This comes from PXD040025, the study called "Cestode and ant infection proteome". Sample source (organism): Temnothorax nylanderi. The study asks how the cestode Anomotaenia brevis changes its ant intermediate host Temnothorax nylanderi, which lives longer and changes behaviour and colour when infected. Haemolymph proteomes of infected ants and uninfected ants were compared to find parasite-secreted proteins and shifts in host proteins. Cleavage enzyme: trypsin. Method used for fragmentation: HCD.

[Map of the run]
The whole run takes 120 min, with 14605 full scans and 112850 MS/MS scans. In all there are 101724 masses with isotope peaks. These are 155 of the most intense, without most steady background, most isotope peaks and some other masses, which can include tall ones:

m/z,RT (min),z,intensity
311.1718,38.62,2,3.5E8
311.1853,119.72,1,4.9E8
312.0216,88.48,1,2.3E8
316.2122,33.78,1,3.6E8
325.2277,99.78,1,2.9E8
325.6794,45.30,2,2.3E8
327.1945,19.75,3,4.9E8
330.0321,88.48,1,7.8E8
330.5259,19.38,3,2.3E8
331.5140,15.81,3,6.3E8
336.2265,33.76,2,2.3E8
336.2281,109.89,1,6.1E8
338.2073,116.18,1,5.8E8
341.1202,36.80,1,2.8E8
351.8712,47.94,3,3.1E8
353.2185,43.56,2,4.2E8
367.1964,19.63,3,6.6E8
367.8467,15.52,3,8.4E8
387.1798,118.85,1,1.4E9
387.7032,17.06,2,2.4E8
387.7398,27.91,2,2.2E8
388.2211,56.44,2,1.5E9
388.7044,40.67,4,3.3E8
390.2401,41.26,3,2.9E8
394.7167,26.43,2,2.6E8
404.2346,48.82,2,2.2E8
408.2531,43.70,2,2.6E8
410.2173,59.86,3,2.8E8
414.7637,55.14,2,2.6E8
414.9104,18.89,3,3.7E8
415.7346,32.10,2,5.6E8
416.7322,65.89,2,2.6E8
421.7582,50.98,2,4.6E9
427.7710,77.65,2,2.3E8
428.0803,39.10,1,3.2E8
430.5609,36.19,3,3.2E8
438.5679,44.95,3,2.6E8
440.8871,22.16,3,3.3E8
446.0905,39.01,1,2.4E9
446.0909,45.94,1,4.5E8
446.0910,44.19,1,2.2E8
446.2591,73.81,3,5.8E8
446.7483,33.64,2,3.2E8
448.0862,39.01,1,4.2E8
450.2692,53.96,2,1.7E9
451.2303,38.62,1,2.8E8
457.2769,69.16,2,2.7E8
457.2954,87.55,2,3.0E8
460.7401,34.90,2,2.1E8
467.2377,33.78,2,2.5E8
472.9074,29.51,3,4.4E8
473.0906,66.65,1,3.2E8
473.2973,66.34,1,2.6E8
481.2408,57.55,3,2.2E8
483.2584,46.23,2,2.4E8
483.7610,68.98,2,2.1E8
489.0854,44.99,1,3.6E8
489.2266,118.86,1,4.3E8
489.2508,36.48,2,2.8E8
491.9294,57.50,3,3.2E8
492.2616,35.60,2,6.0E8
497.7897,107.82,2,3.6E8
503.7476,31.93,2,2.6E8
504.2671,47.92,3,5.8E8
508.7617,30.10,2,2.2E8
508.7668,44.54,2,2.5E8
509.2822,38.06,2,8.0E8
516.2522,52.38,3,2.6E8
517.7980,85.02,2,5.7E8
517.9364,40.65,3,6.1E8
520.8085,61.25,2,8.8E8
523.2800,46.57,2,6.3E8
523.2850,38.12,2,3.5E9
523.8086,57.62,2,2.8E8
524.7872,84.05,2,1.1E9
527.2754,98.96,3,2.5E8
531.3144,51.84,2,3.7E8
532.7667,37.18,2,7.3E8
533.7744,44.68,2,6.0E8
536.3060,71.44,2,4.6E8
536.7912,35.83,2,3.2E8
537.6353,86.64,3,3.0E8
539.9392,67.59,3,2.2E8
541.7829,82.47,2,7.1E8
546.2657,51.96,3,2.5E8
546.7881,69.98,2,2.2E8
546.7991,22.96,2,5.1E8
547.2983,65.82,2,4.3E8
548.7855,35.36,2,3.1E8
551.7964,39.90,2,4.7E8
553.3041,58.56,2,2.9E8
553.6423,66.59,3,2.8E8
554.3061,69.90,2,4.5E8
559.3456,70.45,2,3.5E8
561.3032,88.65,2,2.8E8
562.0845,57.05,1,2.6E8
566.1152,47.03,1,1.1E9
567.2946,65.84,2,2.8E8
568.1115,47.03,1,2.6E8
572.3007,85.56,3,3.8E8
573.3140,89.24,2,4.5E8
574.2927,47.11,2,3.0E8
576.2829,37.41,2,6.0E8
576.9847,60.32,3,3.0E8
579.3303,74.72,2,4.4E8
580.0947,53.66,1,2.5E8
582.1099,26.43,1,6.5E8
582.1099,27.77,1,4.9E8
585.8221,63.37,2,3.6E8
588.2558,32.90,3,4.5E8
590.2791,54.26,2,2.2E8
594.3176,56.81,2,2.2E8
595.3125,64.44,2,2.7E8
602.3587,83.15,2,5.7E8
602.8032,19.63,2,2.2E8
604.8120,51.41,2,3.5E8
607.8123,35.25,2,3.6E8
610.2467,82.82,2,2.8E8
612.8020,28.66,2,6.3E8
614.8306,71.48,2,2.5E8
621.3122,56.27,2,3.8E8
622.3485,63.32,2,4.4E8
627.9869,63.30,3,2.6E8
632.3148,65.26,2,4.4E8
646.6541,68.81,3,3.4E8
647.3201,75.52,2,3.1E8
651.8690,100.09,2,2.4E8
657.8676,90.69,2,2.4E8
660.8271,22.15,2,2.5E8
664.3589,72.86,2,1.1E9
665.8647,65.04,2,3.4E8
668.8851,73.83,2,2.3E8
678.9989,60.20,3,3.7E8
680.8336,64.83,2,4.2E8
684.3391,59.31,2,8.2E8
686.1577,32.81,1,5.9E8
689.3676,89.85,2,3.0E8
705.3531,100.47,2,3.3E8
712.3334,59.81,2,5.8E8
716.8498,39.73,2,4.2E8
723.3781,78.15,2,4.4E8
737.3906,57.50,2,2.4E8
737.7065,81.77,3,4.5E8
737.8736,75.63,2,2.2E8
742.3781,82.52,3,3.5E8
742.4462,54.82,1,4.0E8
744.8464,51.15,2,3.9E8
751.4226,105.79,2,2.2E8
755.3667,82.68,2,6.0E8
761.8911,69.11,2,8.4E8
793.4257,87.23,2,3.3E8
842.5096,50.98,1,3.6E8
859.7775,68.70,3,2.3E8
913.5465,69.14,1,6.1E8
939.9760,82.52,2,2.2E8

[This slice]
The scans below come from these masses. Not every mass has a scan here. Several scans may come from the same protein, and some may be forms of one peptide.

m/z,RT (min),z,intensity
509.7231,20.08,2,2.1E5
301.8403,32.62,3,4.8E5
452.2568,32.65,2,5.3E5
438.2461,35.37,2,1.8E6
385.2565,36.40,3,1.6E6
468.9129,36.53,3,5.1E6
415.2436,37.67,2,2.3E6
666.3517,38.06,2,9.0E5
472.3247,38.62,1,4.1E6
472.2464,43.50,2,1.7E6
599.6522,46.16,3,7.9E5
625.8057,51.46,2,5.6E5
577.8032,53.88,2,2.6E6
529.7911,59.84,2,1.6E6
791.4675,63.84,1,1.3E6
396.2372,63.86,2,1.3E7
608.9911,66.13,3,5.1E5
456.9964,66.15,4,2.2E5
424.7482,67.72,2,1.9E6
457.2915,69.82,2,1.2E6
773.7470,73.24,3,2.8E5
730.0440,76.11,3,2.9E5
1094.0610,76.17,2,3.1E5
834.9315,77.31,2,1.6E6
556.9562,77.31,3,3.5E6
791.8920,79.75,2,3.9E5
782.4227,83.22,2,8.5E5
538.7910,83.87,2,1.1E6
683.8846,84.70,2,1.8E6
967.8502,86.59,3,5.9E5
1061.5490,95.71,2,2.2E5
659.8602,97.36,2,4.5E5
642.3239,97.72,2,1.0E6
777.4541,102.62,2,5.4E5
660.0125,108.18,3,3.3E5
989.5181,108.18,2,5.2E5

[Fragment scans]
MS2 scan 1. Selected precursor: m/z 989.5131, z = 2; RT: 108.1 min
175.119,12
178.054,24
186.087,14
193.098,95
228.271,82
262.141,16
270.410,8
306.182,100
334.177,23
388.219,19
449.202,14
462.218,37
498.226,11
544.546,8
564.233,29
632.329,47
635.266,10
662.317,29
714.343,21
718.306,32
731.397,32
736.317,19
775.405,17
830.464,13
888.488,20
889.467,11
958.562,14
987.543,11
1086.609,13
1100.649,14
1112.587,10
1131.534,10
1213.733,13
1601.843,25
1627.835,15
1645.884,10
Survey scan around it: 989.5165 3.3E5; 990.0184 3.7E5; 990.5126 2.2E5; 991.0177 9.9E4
Top candidate: GQFTDSEILVLLGENGTGK
Assignment confidence: fairly high, 90%
Protein: ATP-binding cassette sub-family E member 1 (LOC112454897, A0A6J1PRC0, Temnothorax curvispinosus)
Ions assigned:
662.317 → y7
775.405 → y8
888.488 → y9
987.543 → y10
1100.649 → y11
1213.733 → y12
1645.884 → y16
186.087 → b2

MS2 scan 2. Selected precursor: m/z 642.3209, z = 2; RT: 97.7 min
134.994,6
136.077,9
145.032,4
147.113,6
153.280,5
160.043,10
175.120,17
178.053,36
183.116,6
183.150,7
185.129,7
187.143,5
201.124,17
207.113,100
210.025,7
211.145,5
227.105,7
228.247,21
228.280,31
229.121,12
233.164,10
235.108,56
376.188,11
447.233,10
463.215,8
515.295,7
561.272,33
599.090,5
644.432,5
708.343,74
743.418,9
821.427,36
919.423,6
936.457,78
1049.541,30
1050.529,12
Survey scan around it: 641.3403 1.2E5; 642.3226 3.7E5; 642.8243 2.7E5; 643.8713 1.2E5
Top candidate: SFIDLFNANSR
Assignment confidence: high, 99%
Protein: Cytochrome P450 4g15 (LOC112453931, A0A6J1PM27, Temnothorax curvispinosus)
Ions assigned:
175.120 → y1
376.188 → y3
447.233 → y4
561.272 → y5
708.343 → y6
821.427 → y7
936.457 → y8
1049.541 → y9
235.108 → b2
463.215 → b4
919.423 → y8-NH3
207.113 → a2
201.124 → int ID-CO
229.121 → int ID

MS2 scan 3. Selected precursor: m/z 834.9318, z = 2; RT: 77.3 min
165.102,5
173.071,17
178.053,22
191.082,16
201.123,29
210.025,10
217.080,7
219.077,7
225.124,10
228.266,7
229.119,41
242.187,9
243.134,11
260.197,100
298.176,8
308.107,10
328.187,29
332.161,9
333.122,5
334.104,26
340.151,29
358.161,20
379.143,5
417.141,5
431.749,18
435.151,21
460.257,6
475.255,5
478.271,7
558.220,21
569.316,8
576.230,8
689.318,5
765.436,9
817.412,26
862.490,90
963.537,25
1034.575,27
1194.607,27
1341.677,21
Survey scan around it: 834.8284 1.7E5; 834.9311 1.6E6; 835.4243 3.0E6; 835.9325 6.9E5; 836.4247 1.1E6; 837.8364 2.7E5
Top candidate: N(deam)IVFC(cam)ATPPVHGSLR
Assignment confidence: fairly high, 95%
Protein: Sorbitol dehydrogenase (DBV15_08354, A0A4S2K688, Temnothorax longispinosus)
Ions assigned:
569.316 → y5
765.436 → y7
862.490 → y8
431.749 → y8(2+)
963.537 → y9
1034.575 → y10
1194.607 → y11
1341.677 → y12
229.119 → b2
328.187 → b3
475.255 → b4
201.123 → a2
308.107 → int FC(cam)
333.122 → int C(cam)AT
379.143 → int FC(cam)A

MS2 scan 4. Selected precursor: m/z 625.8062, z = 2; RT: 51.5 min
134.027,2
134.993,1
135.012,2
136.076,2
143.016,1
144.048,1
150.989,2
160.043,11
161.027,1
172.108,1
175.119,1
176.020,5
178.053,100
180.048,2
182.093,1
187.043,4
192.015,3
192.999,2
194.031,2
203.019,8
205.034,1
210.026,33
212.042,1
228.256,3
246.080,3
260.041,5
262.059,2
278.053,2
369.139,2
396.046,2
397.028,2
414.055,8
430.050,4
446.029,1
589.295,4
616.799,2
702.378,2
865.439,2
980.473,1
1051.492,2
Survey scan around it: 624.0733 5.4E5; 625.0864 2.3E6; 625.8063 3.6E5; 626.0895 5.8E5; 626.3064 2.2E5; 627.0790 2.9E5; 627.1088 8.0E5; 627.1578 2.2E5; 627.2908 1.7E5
Top candidate: QAADYIAVEDR
Assignment confidence: fairly high, 90%
Protein: TEP1-F (DBV15_09937, A0A4S2KTX3, Temnothorax longispinosus)
Ions assigned:
175.119 → y1
589.295 → y5
702.378 → y6
865.439 → y7
980.473 → y8
1051.492 → y9
182.093 → b2-H2O
369.139 → b4-NH3
172.108 → a2
616.799 → parent-H2O(2+)
136.076 → imm Y

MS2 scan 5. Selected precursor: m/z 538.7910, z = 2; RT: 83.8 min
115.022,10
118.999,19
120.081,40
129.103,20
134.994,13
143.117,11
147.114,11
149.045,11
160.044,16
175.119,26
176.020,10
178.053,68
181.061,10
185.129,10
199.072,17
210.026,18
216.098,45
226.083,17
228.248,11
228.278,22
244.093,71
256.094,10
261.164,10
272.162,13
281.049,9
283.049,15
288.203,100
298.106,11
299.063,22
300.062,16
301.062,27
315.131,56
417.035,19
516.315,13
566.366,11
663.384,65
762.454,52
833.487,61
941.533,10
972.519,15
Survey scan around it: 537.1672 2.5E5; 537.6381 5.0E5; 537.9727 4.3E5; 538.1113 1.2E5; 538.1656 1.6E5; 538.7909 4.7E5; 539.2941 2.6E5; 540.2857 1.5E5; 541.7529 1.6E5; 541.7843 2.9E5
Top candidate: NEAVFLDLR
Assignment confidence: high, 99%
Protein: TEP1-F (DBV15_09937, A0A4S2KTX3, Temnothorax longispinosus)
Ions assigned:
175.119 → y1
288.203 → y2
516.315 → y4
663.384 → y5
762.454 → y6
833.487 → y7
244.093 → b2
315.131 → b3
226.083 → b2-H2O
298.106 → b3-NH3
216.098 → a2
120.081 → imm F

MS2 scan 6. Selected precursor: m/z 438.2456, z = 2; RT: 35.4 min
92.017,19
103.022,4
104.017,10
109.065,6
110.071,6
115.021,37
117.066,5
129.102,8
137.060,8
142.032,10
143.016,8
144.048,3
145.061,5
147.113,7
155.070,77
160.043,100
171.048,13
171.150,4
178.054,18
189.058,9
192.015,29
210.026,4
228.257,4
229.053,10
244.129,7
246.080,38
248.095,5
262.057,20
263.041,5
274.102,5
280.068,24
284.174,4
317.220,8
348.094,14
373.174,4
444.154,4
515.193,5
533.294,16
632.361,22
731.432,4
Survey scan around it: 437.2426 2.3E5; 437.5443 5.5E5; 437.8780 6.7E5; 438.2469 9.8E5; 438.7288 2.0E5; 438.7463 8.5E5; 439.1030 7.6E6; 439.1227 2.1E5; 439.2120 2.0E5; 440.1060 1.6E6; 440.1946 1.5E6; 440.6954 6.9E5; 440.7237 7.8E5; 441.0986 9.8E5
Top candidate: SGVVTDGIK
Assignment confidence: fairly high, 90%
Protein: Electron transfer flavoprotein subunit beta (DBV15_04053, A0A4V3S9W2, Temnothorax longispinosus)
Ions assigned:
147.113 → y1
317.220 → y3
533.294 → y5
632.361 → y6
731.432 → y7
145.061 → b2
244.129 → b3
129.102 → y1-H2O
117.066 → a2

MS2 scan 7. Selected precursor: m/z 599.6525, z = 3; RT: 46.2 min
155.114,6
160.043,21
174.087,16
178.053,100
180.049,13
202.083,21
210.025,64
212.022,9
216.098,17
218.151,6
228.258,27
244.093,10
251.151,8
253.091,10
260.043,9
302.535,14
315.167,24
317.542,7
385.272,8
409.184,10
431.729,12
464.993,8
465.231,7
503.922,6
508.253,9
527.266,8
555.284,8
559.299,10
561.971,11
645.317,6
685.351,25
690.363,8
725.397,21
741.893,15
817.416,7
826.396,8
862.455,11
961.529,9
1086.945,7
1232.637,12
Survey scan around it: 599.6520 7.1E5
Top candidate: NSLIHDGVVHGLHEAAK
Assignment confidence: high, 99%
Protein: 40S ribosomal protein S12 (LOC112455708, A0A6J1PUM5, Temnothorax curvispinosus)
Ions assigned:
218.151 → y2
555.284 → y5
725.397 → y7
862.455 → y8
431.729 → y8(2+)
961.529 → y9
559.299 → y11(2+)
1232.637 → y12
685.351 → y13(2+)
741.893 → y14(2+)
202.083 → b2
315.167 → b3
690.363 → b13(2+)
817.416 → b16-NH3(2+)
174.087 → a2
409.184 → int HDGV

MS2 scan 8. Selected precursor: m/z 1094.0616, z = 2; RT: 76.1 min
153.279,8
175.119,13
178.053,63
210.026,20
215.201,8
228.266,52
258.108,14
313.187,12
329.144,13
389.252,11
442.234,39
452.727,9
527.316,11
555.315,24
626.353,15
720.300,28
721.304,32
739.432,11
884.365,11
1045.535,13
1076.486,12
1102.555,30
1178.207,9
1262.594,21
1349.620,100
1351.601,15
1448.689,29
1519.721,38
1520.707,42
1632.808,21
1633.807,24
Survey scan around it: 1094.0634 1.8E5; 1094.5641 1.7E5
Top candidate: IAQEIIAVSC(cam)GPTQSQDTIR
Assignment confidence: high, 99%
Protein: Electron transfer flavoprotein subunit beta (DBV15_04053, A0A4V3S9W2, Temnothorax longispinosus)
Ions assigned:
175.119 → y1
389.252 → y3
1045.535 → y9
1102.555 → y10
1262.594 → y11
1349.620 → y12
1448.689 → y13
1519.721 → y14
1632.808 → y15
313.187 → b3
442.234 → b4
555.315 → b5
739.432 → b7
258.108 → int QE
1633.807 → y15+i

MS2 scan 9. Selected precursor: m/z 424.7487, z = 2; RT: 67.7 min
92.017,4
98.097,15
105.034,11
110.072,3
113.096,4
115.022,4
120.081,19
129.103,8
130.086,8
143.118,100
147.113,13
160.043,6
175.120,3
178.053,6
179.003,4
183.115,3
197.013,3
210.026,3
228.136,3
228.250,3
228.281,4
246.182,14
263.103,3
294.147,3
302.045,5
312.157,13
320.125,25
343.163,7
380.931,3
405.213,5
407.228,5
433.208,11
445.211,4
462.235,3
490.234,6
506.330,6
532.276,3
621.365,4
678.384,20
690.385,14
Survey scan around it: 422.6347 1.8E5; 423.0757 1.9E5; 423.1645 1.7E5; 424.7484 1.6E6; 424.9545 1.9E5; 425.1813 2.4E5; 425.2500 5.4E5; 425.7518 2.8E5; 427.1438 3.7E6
Top candidate: (cam)-IGDFIVK
Assignment confidence: fairly high, 90%
Protein: Sorbitol dehydrogenase (DBV15_08354, A0A4S2K688, Temnothorax longispinosus)
Ions assigned:
147.113 → y1
246.182 → y2
506.330 → y4
621.365 → y5
678.384 → y6
228.136 → b2
343.163 → b3
490.234 → b4
129.103 → y1-H2O
130.086 → y1-NH3
143.118 → a1
462.235 → a4
263.103 → int DF
320.125 → int GDF
433.208 → int GDFI
120.081 → imm F

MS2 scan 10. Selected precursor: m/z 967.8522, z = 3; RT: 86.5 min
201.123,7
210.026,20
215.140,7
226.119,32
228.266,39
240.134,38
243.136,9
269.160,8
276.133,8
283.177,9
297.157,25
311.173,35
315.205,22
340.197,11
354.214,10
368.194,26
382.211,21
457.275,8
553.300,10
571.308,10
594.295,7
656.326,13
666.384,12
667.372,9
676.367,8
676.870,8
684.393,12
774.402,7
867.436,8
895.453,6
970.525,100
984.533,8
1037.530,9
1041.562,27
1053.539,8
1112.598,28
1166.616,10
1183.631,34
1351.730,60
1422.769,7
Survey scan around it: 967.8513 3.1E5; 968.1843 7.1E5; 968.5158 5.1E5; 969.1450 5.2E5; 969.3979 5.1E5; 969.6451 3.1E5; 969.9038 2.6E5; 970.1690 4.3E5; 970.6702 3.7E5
Top candidate: ELITNIGSGVGAAPAGAAPAAAAPVSTEAAPAK
Assignment confidence: fairly high, 90%
Protein: Large ribosomal subunit protein P1 (LOC112453983, A0A6J1PND3, Temnothorax curvispinosus)
Ions assigned:
315.205 → y3
774.402 → y8
970.525 → y10
676.367 → y15(2+)
1422.769 → y16
1037.530 → y25(2+)
243.136 → b2
457.275 → b4
571.308 → b5
684.393 → b6
984.533 → b10
1041.562 → b11
1112.598 → b12
1183.631 → b13
1351.730 → b15
201.123 → y2-NH3
553.300 → b5-H2O
666.384 → b6-H2O
667.372 → b6-NH3
1166.616 → b13-NH3
215.140 → a2
226.119 → int PAG
240.134 → int AAP
297.157 → int GAAP
311.173 → int AAPA
368.194 → int PAGAA
382.211 → int PAAAA
676.870 → y15(2+)+i

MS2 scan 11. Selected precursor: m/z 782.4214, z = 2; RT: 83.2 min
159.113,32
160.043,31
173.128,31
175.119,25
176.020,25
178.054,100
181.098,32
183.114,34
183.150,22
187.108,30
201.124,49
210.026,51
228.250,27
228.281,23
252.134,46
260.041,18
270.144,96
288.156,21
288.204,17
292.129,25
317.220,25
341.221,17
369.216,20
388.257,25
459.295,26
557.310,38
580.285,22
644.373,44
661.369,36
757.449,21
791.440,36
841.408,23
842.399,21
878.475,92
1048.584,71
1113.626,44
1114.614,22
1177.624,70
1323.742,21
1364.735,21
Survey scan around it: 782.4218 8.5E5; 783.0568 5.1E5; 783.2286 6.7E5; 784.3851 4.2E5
Top candidate: VTSVEGLSFGQAAGLK
Assignment confidence: high, 99%
Protein: Cytochrome P450 4g15 (LOC112453931, A0A6J1PM27, Temnothorax curvispinosus)
Ions assigned:
317.220 → y3
388.257 → y4
459.295 → y5
644.373 → y7
791.440 → y8
878.475 → y9
1048.584 → y11
1177.624 → y12
201.124 → b2
288.156 → b3
183.114 → b2-H2O
270.144 → b3-H2O
369.216 → b4-H2O
173.128 → a2
159.113 → int SV-CO
187.108 → int SV
292.129 → int SFG

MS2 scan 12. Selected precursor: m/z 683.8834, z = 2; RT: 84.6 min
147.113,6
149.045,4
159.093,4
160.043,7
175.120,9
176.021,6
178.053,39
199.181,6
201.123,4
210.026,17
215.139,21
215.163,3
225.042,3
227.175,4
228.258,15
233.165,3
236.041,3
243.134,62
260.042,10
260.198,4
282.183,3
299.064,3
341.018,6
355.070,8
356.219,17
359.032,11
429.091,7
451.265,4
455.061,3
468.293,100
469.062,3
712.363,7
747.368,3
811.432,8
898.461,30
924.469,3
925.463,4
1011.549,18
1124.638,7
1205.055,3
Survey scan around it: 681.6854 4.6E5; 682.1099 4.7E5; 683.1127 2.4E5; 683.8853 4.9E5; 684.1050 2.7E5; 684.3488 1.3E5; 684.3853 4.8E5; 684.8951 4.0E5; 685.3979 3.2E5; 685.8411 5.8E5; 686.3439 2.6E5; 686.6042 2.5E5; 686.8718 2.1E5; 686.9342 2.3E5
Top candidate: IEILSVEDPPVR
Assignment confidence: high, 99%
Protein: Electron transfer flavoprotein subunit beta (DBV15_04053, A0A4V3S9W2, Temnothorax longispinosus)
Ions assigned:
175.120 → y1
468.293 → y4
712.363 → y6
811.432 → y7
898.461 → y8
1011.549 → y9
1124.638 → y10
243.134 → b2
356.219 → b3
451.265 → y4-NH3
215.139 → a2
199.181 → int IL-CO
201.123 → int LS
227.175 → int IL

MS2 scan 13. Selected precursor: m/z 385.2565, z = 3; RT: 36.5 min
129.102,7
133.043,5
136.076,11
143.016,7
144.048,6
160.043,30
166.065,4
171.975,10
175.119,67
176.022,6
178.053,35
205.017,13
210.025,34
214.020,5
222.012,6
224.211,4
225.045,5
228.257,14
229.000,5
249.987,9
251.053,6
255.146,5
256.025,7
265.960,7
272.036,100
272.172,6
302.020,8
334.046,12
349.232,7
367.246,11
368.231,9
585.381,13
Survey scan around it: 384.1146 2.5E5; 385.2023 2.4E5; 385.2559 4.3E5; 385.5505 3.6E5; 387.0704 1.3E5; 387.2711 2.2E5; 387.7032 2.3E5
Top candidate: no peptide assigned

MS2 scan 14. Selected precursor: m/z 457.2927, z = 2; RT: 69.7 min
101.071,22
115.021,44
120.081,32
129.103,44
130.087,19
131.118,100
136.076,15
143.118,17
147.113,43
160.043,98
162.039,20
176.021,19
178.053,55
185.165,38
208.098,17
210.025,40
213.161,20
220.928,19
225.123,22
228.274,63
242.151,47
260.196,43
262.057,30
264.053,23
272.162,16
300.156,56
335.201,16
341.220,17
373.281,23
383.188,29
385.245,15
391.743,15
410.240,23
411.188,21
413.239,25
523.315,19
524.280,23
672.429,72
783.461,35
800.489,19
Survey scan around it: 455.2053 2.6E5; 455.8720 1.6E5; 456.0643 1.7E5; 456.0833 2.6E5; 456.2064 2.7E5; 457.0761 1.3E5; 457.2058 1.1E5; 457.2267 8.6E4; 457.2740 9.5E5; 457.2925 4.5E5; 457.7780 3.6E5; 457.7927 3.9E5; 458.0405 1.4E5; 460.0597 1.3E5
Top candidate: LQADIILK
Assignment confidence: fairly high, 90%
Protein: Cytochrome P450 4g15 (LOC112453931, A0A6J1PM27, Temnothorax curvispinosus)
Ions assigned:
147.113 → y1
260.196 → y2
373.281 → y3
672.429 → y6
800.489 → y7
242.151 → b2
129.103 → y1-H2O
130.087 → y1-NH3
783.461 → y7-NH3
391.743 → y7-H2O(2+)
225.123 → b2-NH3
411.188 → b4-NH3
300.156 → int ADI
413.239 → int ADII
101.071 → imm Q

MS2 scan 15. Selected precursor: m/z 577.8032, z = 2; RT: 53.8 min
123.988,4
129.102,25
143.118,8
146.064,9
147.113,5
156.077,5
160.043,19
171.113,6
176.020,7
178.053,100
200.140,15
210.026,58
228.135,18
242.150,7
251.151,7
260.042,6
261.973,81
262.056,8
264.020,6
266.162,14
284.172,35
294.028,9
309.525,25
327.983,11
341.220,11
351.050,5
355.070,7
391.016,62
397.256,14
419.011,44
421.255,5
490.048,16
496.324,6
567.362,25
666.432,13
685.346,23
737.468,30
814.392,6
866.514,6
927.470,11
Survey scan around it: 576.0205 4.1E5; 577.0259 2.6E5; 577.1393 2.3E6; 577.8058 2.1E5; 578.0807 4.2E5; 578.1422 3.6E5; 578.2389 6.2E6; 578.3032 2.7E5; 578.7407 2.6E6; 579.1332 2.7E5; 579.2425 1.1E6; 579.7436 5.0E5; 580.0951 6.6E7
Top candidate: (cam)-VAIEPGVPC(cam)R
Assignment confidence: very low, 35%
Protein: Sorbitol dehydrogenase (DBV15_08354, A0A4S2K688, Temnothorax longispinosus), if the peptide is right
Ions assigned:
685.346 → y6
814.392 → y7
927.470 → y8
228.135 → b2
341.220 → b3
129.102 → a1
200.140 → a2

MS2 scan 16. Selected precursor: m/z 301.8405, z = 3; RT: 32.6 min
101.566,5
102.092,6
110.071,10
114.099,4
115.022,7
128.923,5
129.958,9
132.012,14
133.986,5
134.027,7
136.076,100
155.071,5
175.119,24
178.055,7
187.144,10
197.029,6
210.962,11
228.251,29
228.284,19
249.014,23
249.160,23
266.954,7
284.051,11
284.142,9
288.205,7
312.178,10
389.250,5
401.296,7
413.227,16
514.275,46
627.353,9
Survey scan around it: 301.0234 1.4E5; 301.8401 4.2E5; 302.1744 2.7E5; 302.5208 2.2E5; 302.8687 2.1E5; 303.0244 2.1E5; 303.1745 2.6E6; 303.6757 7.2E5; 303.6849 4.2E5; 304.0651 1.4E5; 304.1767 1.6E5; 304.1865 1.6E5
Top candidate: LYLTTHR
Assignment confidence: high, 99%
Protein: WW domain-binding protein 2 (DBV15_08811, A0A4S2KAF8, Temnothorax longispinosus)
Ions assigned:
175.119 → y1
312.178 → y2
413.227 → y3
514.275 → y4
627.353 → y5
249.160 → a2
110.071 → imm H
136.076 → imm Y

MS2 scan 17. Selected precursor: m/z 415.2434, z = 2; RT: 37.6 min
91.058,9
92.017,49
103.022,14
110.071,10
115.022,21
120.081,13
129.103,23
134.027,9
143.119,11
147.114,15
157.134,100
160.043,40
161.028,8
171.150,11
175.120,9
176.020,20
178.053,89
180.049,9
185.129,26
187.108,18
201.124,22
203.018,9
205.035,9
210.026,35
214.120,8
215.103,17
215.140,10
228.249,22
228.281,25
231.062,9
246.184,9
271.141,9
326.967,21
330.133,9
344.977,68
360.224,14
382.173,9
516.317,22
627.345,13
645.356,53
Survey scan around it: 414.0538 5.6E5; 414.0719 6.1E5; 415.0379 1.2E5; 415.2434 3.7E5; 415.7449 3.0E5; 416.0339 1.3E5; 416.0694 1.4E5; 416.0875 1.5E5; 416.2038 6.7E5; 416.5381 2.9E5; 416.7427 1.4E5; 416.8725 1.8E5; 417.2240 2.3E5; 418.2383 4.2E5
Top candidate: ALEGVNVK
Assignment confidence: medium, 80%
Protein: Large ribosomal subunit protein P1 (LOC112453983, A0A6J1PND3, Temnothorax curvispinosus), if the peptide is right
Ions assigned:
147.114 → y1
246.184 → y2
360.224 → y3
516.317 → y5
645.356 → y6
185.129 → b2
129.103 → y1-H2O
627.345 → y6-H2O
157.134 → a2
271.141 → int GVN

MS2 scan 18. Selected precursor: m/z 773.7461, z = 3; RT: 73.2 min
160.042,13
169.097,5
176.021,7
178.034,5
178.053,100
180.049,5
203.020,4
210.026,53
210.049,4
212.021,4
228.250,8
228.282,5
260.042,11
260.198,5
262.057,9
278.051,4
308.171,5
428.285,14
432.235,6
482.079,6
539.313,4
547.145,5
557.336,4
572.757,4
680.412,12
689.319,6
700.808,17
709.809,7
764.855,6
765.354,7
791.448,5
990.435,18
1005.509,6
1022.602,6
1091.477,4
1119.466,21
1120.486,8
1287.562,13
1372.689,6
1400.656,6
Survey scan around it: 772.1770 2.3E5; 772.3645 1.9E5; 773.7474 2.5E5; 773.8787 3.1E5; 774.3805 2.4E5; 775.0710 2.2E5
Top candidate: GIHVEVSGPEYQTLQPIHVSK with an M+1 precursor
Assignment confidence: low, 60%
Protein: Electron transfer flavoprotein subunit beta (DBV15_04053, A0A4V3S9W2, Temnothorax longispinosus), if the peptide is right
Ions assigned:
680.412 → y6
1022.602 → y9
308.171 → b3
1005.509 → b10
791.448 → y7-NH3

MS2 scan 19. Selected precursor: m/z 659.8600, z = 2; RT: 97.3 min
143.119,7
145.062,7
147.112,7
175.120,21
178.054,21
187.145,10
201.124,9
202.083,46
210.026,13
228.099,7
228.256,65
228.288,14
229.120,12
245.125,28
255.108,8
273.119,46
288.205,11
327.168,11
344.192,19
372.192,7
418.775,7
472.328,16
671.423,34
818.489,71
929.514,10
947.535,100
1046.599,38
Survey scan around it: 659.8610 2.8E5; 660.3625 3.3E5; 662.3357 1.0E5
Top candidate: SGGAVEFAQALLR
Assignment confidence: high, 99%
Protein: WW domain-binding protein 2 (DBV15_08811, A0A4S2KAF8, Temnothorax longispinosus)
Ions assigned:
175.120 → y1
288.205 → y2
472.328 → y4
671.423 → y6
818.489 → y7
947.535 → y8
1046.599 → y9
145.062 → b2
202.083 → b3
273.119 → b4
372.192 → b5
929.514 → y8-H2O
255.108 → b4-H2O
245.125 → a4
344.192 → a5
201.124 → int VE-CO
229.120 → int VE

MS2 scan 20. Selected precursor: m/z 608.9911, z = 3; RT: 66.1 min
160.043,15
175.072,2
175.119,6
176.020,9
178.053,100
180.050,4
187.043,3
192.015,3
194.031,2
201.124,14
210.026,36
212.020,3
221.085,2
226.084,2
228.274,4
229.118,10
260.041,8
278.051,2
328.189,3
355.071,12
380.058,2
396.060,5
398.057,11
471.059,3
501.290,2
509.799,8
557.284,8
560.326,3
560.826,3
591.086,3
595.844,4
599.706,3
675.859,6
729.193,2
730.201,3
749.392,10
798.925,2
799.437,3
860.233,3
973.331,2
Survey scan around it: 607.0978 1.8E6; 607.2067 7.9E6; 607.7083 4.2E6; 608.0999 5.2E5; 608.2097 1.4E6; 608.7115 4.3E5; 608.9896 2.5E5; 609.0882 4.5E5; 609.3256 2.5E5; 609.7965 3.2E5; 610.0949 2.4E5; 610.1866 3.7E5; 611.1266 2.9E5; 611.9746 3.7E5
Against scan 3, this peptide measures about 156.10 Da heavier. The peaks in common include scan 3's b2 and b3. Shifted by that mass, divided by the ion's charge: scan 3's y8(2+) to 509.799 (y9(2+) here).
Top candidate: N(deam)IVFC(cam)ATPPVHGSLRR
Assignment confidence: fairly high, 90%
Protein: Sorbitol dehydrogenase (DBV15_08354, A0A4S2K688, Temnothorax longispinosus)
Ions assigned:
175.119 → y1
509.799 → y9(2+)
560.326 → y10(2+)
595.844 → y11(2+)
675.859 → y12(2+)
749.392 → y13(2+)
798.925 → y14(2+)
229.118 → b2
328.189 → b3
501.290 → y9-NH3(2+)
201.124 → a2
560.826 → y10(2+)+i

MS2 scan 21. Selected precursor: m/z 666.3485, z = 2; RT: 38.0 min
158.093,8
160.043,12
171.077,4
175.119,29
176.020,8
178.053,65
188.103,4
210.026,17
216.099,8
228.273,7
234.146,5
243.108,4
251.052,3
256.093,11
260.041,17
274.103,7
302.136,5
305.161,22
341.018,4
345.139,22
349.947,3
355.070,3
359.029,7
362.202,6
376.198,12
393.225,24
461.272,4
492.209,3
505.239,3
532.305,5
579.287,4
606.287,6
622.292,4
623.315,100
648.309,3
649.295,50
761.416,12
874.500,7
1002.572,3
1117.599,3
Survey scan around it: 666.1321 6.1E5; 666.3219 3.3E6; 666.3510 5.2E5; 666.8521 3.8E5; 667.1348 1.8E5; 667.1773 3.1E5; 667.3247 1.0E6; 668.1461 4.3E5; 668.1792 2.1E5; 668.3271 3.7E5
Top candidate: NTNQLTQAVQSK
Assignment confidence: fairly high, 90%
Protein: TEP1-F (DBV15_09937, A0A4S2KTX3, Temnothorax longispinosus)
Ions assigned:
234.146 → y2
362.202 → y3
461.272 → y4
532.305 → y5
761.416 → y7
874.500 → y8
1002.572 → y9
216.099 → b2
188.103 → a2

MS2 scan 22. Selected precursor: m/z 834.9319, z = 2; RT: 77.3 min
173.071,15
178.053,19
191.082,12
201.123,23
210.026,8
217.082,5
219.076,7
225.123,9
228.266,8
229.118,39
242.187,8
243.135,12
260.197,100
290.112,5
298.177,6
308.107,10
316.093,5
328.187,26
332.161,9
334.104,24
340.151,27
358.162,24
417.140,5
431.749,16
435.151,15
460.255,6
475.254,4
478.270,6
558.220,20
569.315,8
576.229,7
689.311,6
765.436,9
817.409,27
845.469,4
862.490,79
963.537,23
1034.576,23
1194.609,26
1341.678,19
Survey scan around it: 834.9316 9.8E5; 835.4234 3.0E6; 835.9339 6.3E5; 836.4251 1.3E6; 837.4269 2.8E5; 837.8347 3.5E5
The same precursor as scan 3 and at about the same time. Recurring here: that scan's y5, y7, y8, y8(2+), y9, y10, y11 and y12.
Top candidate: N(deam)IVFC(cam)ATPPVHGSLR
Assignment confidence: fairly high, 95%
Protein: Sorbitol dehydrogenase (DBV15_08354, A0A4S2K688, Temnothorax longispinosus)
Ions assigned:
569.315 → y5
765.436 → y7
862.490 → y8
431.749 → y8(2+)
963.537 → y9
1034.576 → y10
1194.609 → y11
1341.678 → y12
229.118 → b2
328.187 → b3
475.254 → b4
845.469 → y8-NH3
201.123 → a2
308.107 → int FC(cam)

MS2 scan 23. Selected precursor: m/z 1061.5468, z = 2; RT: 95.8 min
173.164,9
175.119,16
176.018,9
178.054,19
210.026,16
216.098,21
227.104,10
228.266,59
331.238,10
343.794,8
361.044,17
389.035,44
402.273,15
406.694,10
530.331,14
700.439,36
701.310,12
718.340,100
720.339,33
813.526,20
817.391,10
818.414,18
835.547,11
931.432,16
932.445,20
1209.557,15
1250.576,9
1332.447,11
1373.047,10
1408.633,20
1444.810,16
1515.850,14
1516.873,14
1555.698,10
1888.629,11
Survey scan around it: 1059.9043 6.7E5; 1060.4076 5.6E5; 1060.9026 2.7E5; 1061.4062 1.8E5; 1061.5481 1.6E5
Top candidate: NTEGGFASTQDTVIGLQALAK with an M+1 precursor
Assignment confidence: fairly high, 90%
Protein: TEP1-F (DBV15_09937, A0A4S2KTX3, Temnothorax longispinosus)
Ions assigned:
331.238 → y3
402.273 → y4
530.331 → y5
700.439 → y7
813.526 → y8
1444.810 → y14
1515.850 → y15
216.098 → b2

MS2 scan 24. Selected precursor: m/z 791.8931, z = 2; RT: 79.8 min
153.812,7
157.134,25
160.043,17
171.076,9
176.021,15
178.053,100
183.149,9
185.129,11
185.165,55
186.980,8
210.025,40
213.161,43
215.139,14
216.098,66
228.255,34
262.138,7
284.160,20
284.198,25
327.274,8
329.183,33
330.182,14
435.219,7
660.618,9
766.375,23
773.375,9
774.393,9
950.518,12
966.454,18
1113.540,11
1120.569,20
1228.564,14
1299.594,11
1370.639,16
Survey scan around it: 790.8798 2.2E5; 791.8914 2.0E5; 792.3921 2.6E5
Top candidate: VIAADFAEGENAFTK
Assignment confidence: fairly high, 90%
Protein: Inactive hydroxysteroid dehydrogenase-like protein 1 (LOC112452769, A0A6J1PHA2, Temnothorax curvispinosus)
Ions assigned:
766.375 → y7
966.454 → y9
1113.540 → y10
1228.564 → y11
1299.594 → y12
1370.639 → y13
213.161 → b2
284.198 → b3
185.165 → a2

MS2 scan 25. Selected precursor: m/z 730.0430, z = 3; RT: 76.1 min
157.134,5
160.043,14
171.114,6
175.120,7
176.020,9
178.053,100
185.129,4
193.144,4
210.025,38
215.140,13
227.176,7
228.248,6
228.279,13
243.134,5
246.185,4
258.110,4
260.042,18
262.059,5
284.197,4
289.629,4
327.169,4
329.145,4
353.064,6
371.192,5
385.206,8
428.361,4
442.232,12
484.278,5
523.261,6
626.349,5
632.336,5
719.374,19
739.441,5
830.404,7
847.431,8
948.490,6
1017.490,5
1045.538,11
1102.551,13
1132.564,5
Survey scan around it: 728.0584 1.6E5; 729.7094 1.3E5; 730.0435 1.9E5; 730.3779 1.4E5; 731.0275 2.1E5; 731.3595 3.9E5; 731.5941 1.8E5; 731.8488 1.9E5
Top candidate: IAQEIIAVSC(cam)GPTQSQDTIR with an M+1 precursor
Assignment confidence: high, 99%
Protein: Electron transfer flavoprotein subunit beta (DBV15_04053, A0A4V3S9W2, Temnothorax longispinosus)
Ions assigned:
175.120 → y1
632.336 → y5
719.374 → y6
847.431 → y7
948.490 → y8
1045.538 → y9
523.261 → y9(2+)
1102.551 → y10
185.129 → b2
442.232 → b4
739.441 → b7
830.404 → y7-NH3
157.134 → a2
284.197 → int IAV
327.169 → int PTQ
329.145 → int AQE
371.192 → int QEI
484.278 → int QEII

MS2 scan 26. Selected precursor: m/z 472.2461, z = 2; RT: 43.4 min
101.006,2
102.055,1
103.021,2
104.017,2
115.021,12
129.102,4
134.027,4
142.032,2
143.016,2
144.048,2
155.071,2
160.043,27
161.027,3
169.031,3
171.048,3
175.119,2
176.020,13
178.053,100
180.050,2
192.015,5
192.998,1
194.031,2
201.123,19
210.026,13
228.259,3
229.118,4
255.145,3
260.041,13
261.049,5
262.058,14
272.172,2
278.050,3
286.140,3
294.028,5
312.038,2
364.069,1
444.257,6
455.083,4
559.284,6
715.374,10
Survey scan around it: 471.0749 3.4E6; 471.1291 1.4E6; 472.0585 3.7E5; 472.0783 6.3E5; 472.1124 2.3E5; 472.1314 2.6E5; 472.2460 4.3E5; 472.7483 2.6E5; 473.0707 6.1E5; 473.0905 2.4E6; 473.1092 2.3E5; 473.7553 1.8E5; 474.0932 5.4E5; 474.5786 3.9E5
Top candidate: DLGVDTAPR
Assignment confidence: high, 99%
Protein: Electron transfer flavoprotein subunit beta (DBV15_04053, A0A4V3S9W2, Temnothorax longispinosus)
Ions assigned:
175.119 → y1
272.172 → y2
444.257 → y4
559.284 → y5
715.374 → y7
229.118 → b2
286.140 → b3
255.145 → y2-NH3
201.123 → a2

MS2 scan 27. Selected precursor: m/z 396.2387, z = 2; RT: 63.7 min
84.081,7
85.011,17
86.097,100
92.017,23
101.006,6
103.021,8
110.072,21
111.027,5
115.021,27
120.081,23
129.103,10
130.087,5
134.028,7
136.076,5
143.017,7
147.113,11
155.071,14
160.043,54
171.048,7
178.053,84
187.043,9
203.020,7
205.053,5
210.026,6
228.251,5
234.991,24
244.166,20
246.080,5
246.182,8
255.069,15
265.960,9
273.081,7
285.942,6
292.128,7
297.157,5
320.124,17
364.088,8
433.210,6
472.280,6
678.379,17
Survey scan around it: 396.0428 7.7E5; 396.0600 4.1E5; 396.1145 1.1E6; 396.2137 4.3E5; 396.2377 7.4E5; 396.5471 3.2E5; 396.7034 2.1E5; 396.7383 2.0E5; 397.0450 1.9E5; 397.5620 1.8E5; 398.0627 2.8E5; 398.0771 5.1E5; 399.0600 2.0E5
Relative to scan 9, this peptide measures about 57.02 Da lighter. The peaks in common include that scan's y1, y2 and y6. Moved by the same mass: that scan's b4 to 433.210.
Top candidate: IGDFIVK
Assignment confidence: fairly high, 95%
Protein: Sorbitol dehydrogenase (DBV15_08354, A0A4S2K688, Temnothorax longispinosus)
Ions assigned:
147.113 → y1
246.182 → y2
678.379 → y6
433.210 → b4
129.103 → y1-H2O
130.087 → y1-NH3
320.124 → int GDF
84.081 → imm K-NH3
86.097 → imm L/I
120.081 → imm F

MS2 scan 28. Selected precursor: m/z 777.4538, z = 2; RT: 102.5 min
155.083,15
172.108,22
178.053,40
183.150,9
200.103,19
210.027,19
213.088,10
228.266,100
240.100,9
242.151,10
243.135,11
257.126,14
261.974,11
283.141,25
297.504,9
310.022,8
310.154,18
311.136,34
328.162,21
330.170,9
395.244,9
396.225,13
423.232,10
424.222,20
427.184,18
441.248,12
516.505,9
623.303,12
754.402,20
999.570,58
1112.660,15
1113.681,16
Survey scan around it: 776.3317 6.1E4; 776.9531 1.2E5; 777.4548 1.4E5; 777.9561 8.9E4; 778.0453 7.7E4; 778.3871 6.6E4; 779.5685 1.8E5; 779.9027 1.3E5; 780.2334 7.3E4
Top candidate: QAGAILPDVDTLIVK with an M+1 precursor
Assignment confidence: fairly high, 90%
Protein: Electron transfer flavoprotein subunit beta (DBV15_04053, A0A4V3S9W2, Temnothorax longispinosus)
Ions assigned:
999.570 → y9
1112.660 → y10
200.103 → b2
257.126 → b3
328.162 → b4
441.248 → b5
240.100 → b3-NH3
310.154 → b4-H2O
311.136 → b4-NH3
423.232 → b5-H2O
424.222 → b5-NH3
172.108 → a2
213.088 → int PD
242.151 → int GAI
330.170 → int DTL
427.184 → int PDVD

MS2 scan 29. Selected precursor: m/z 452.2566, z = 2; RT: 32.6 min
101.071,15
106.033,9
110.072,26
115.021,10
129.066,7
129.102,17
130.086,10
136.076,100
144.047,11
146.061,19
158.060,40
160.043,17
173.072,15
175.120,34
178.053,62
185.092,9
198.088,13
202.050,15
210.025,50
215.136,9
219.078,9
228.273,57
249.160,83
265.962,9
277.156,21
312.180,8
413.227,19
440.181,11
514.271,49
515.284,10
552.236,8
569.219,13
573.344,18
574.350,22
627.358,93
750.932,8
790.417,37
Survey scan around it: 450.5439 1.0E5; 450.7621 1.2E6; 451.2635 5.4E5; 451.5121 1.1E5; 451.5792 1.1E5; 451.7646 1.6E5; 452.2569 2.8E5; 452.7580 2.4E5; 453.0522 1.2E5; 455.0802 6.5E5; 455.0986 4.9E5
Same neutral mass as scan 16, in a different charge state and at about the same time. The peaks in common include scan 16's y1, y2, y3, y4 and y5.
Top candidate: LYLTTHR
Assignment confidence: high, 99%
Protein: WW domain-binding protein 2 (DBV15_08811, A0A4S2KAF8, Temnothorax longispinosus)
Ions assigned:
175.120 → y1
312.180 → y2
413.227 → y3
514.271 → y4
627.358 → y5
790.417 → y6
277.156 → b2
249.160 → a2
110.072 → imm H
136.076 → imm Y

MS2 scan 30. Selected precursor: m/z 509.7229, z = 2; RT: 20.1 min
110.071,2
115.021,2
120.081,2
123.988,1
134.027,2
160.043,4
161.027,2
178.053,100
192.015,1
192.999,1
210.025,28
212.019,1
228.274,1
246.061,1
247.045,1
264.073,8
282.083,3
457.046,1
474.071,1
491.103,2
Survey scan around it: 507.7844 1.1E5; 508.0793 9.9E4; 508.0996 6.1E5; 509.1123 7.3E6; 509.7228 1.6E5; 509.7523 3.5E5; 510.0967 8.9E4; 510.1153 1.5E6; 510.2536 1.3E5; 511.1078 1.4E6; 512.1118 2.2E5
Top candidate: HFAC(cam)AC(cam)PR
Assignment confidence: low, 45%
Protein: Protein msta-like (LOC112457550, A0A6J1Q2Q8, Temnothorax curvispinosus), if the peptide is right
Ions assigned:
110.071 → imm H
120.081 → imm F

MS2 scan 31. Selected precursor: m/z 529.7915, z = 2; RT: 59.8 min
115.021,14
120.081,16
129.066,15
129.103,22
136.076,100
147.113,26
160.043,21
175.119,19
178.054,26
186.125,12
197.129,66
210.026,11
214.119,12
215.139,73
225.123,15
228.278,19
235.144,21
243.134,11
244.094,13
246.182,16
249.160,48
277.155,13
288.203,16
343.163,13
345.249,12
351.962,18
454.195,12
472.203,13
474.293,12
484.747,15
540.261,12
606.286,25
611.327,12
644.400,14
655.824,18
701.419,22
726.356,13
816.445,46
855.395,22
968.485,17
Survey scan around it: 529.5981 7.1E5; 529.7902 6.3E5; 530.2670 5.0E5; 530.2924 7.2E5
Top candidate: EIDGGLEVVK
Assignment confidence: high, 99%
Protein: Electron transfer flavoprotein subunit beta (DBV15_04053, A0A4V3S9W2, Temnothorax longispinosus)
Ions assigned:
147.113 → y1
246.182 → y2
345.249 → y3
474.293 → y4
644.400 → y6
701.419 → y7
816.445 → y8
243.134 → b2
472.203 → b5
129.103 → y1-H2O
225.123 → b2-H2O
454.195 → b5-H2O
215.139 → a2
343.163 → int IDGG

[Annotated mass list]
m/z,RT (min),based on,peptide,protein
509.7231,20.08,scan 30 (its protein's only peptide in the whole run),HFAC(cam)AC(cam)PR (only a guess),"Protein msta-like (A0A6J1Q2Q8), if the peptide is right (rests on one peptide)"
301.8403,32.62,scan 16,LYLTTHR,WW domain-binding protein 2 (A0A4S2KAF8)
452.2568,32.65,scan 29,LYLTTHR,WW domain-binding protein 2 (A0A4S2KAF8)
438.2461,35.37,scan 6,SGVVTDGIK,Electron transfer flavoprotein subunit beta (A0A4V3S9W2)
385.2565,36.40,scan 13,no label,-
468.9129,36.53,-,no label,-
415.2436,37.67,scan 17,ALEGVNVK (uncertain),"Large ribosomal subunit protein P1 (A0A6J1PND3), if the peptide is right"
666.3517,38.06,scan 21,NTNQLTQAVQSK,TEP1-F (A0A4S2KTX3)
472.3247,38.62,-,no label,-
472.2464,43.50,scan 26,DLGVDTAPR,Electron transfer flavoprotein subunit beta (A0A4V3S9W2)
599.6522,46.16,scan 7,NSLIHDGVVHGLHEAAK,40S ribosomal protein S12 (A0A6J1PUM5)
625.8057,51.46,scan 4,QAADYIAVEDR,TEP1-F (A0A4S2KTX3)
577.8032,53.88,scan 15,(cam)-VAIEPGVPC(cam)R (only a guess),"Sorbitol dehydrogenase (A0A4S2K688), if the peptide is right"
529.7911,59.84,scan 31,EIDGGLEVVK,Electron transfer flavoprotein subunit beta (A0A4V3S9W2)
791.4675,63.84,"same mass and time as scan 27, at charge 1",IGDFIVK,Sorbitol dehydrogenase (A0A4S2K688)
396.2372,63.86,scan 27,IGDFIVK,Sorbitol dehydrogenase (A0A4S2K688)
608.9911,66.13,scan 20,N(deam)IVFC(cam)ATPPVHGSLRR,Sorbitol dehydrogenase (A0A4S2K688)
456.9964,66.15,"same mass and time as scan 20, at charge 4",N(deam)IVFC(cam)ATPPVHGSLRR,Sorbitol dehydrogenase (A0A4S2K688)
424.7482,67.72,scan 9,(cam)-IGDFIVK,Sorbitol dehydrogenase (A0A4S2K688)
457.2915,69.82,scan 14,LQADIILK,Cytochrome P450 4g15 (A0A6J1PM27)
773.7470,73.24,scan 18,GIHVEVSGPEYQTLQPIHVSK with an M+1 precursor (uncertain),"Electron transfer flavoprotein subunit beta (A0A4V3S9W2), if the peptide is right"
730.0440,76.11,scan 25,IAQEIIAVSC(cam)GPTQSQDTIR with an M+1 precursor,Electron transfer flavoprotein subunit beta (A0A4V3S9W2)
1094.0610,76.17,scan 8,IAQEIIAVSC(cam)GPTQSQDTIR,Electron transfer flavoprotein subunit beta (A0A4V3S9W2)
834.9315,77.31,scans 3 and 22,N(deam)IVFC(cam)ATPPVHGSLR,Sorbitol dehydrogenase (A0A4S2K688)
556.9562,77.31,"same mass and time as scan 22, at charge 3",N(deam)IVFC(cam)ATPPVHGSLR,Sorbitol dehydrogenase (A0A4S2K688)
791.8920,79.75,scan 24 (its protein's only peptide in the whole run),VIAADFAEGENAFTK,Inactive hydroxysteroid dehydrogenase-like protein 1 (A0A6J1PHA2) (rests on one peptide)
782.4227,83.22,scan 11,VTSVEGLSFGQAAGLK,Cytochrome P450 4g15 (A0A6J1PM27)
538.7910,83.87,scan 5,NEAVFLDLR,TEP1-F (A0A4S2KTX3)
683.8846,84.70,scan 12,IEILSVEDPPVR,Electron transfer flavoprotein subunit beta (A0A4V3S9W2)
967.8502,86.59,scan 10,ELITNIGSGVGAAPAGAAPAAAAPVSTEAAPAK,Large ribosomal subunit protein P1 (A0A6J1PND3)
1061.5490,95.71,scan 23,NTEGGFASTQDTVIGLQALAK with an M+1 precursor,TEP1-F (A0A4S2KTX3)
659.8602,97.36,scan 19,SGGAVEFAQALLR,WW domain-binding protein 2 (A0A4S2KAF8)
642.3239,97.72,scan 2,SFIDLFNANSR,Cytochrome P450 4g15 (A0A6J1PM27)
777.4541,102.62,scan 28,QAGAILPDVDTLIVK with an M+1 precursor,Electron transfer flavoprotein subunit beta (A0A4V3S9W2)
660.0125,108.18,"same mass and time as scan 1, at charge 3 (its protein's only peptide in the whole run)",GQFTDSEILVLLGENGTGK,ATP-binding cassette sub-family E member 1 (A0A6J1PRC0) (rests on one peptide)
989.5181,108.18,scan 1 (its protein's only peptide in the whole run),GQFTDSEILVLLGENGTGK,ATP-binding cassette sub-family E member 1 (A0A6J1PRC0) (rests on one peptide)

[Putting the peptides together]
- Scans 2, 11 and 14: 3 peptides of Cytochrome P450 4g15 (LOC112453931, A0A6J1PM27, Temnothorax curvispinosus). These scans cover residues 164-174, 300-315 and 536-543 of its 562 residues.
- Scans 3, 9, 20, 22 and 27: 3 peptides of Sorbitol dehydrogenase (DBV15_08354, A0A4S2K688, Temnothorax longispinosus). These scans cover residues 522-528 and 796-811 of its 1092 residues. Scan 15 may belong here too.
- Scans 4, 5, 21 and 23: 4 peptides of TEP1-F (DBV15_09937, A0A4S2KTX3, Temnothorax longispinosus). These scans cover residues 957-965, 1035-1046, 1087-1097 and 1266-1286 of its 1399 residues.
- Scans 6, 8, 12, 25, 26, 28 and 31: 6 peptides of Electron transfer flavoprotein subunit beta (DBV15_04053, A0A4V3S9W2, Temnothorax longispinosus). These scans cover residues 25-33, 55-74, 163-172 and 211-246 of its 253 residues. Scan 18 may belong here too.
- Scans 16, 19 and 29: 2 peptides of WW domain-binding protein 2 (DBV15_08811, A0A4S2KAF8, Temnothorax longispinosus). These scans cover residues 47-53 and 114-126 of its 303 residues.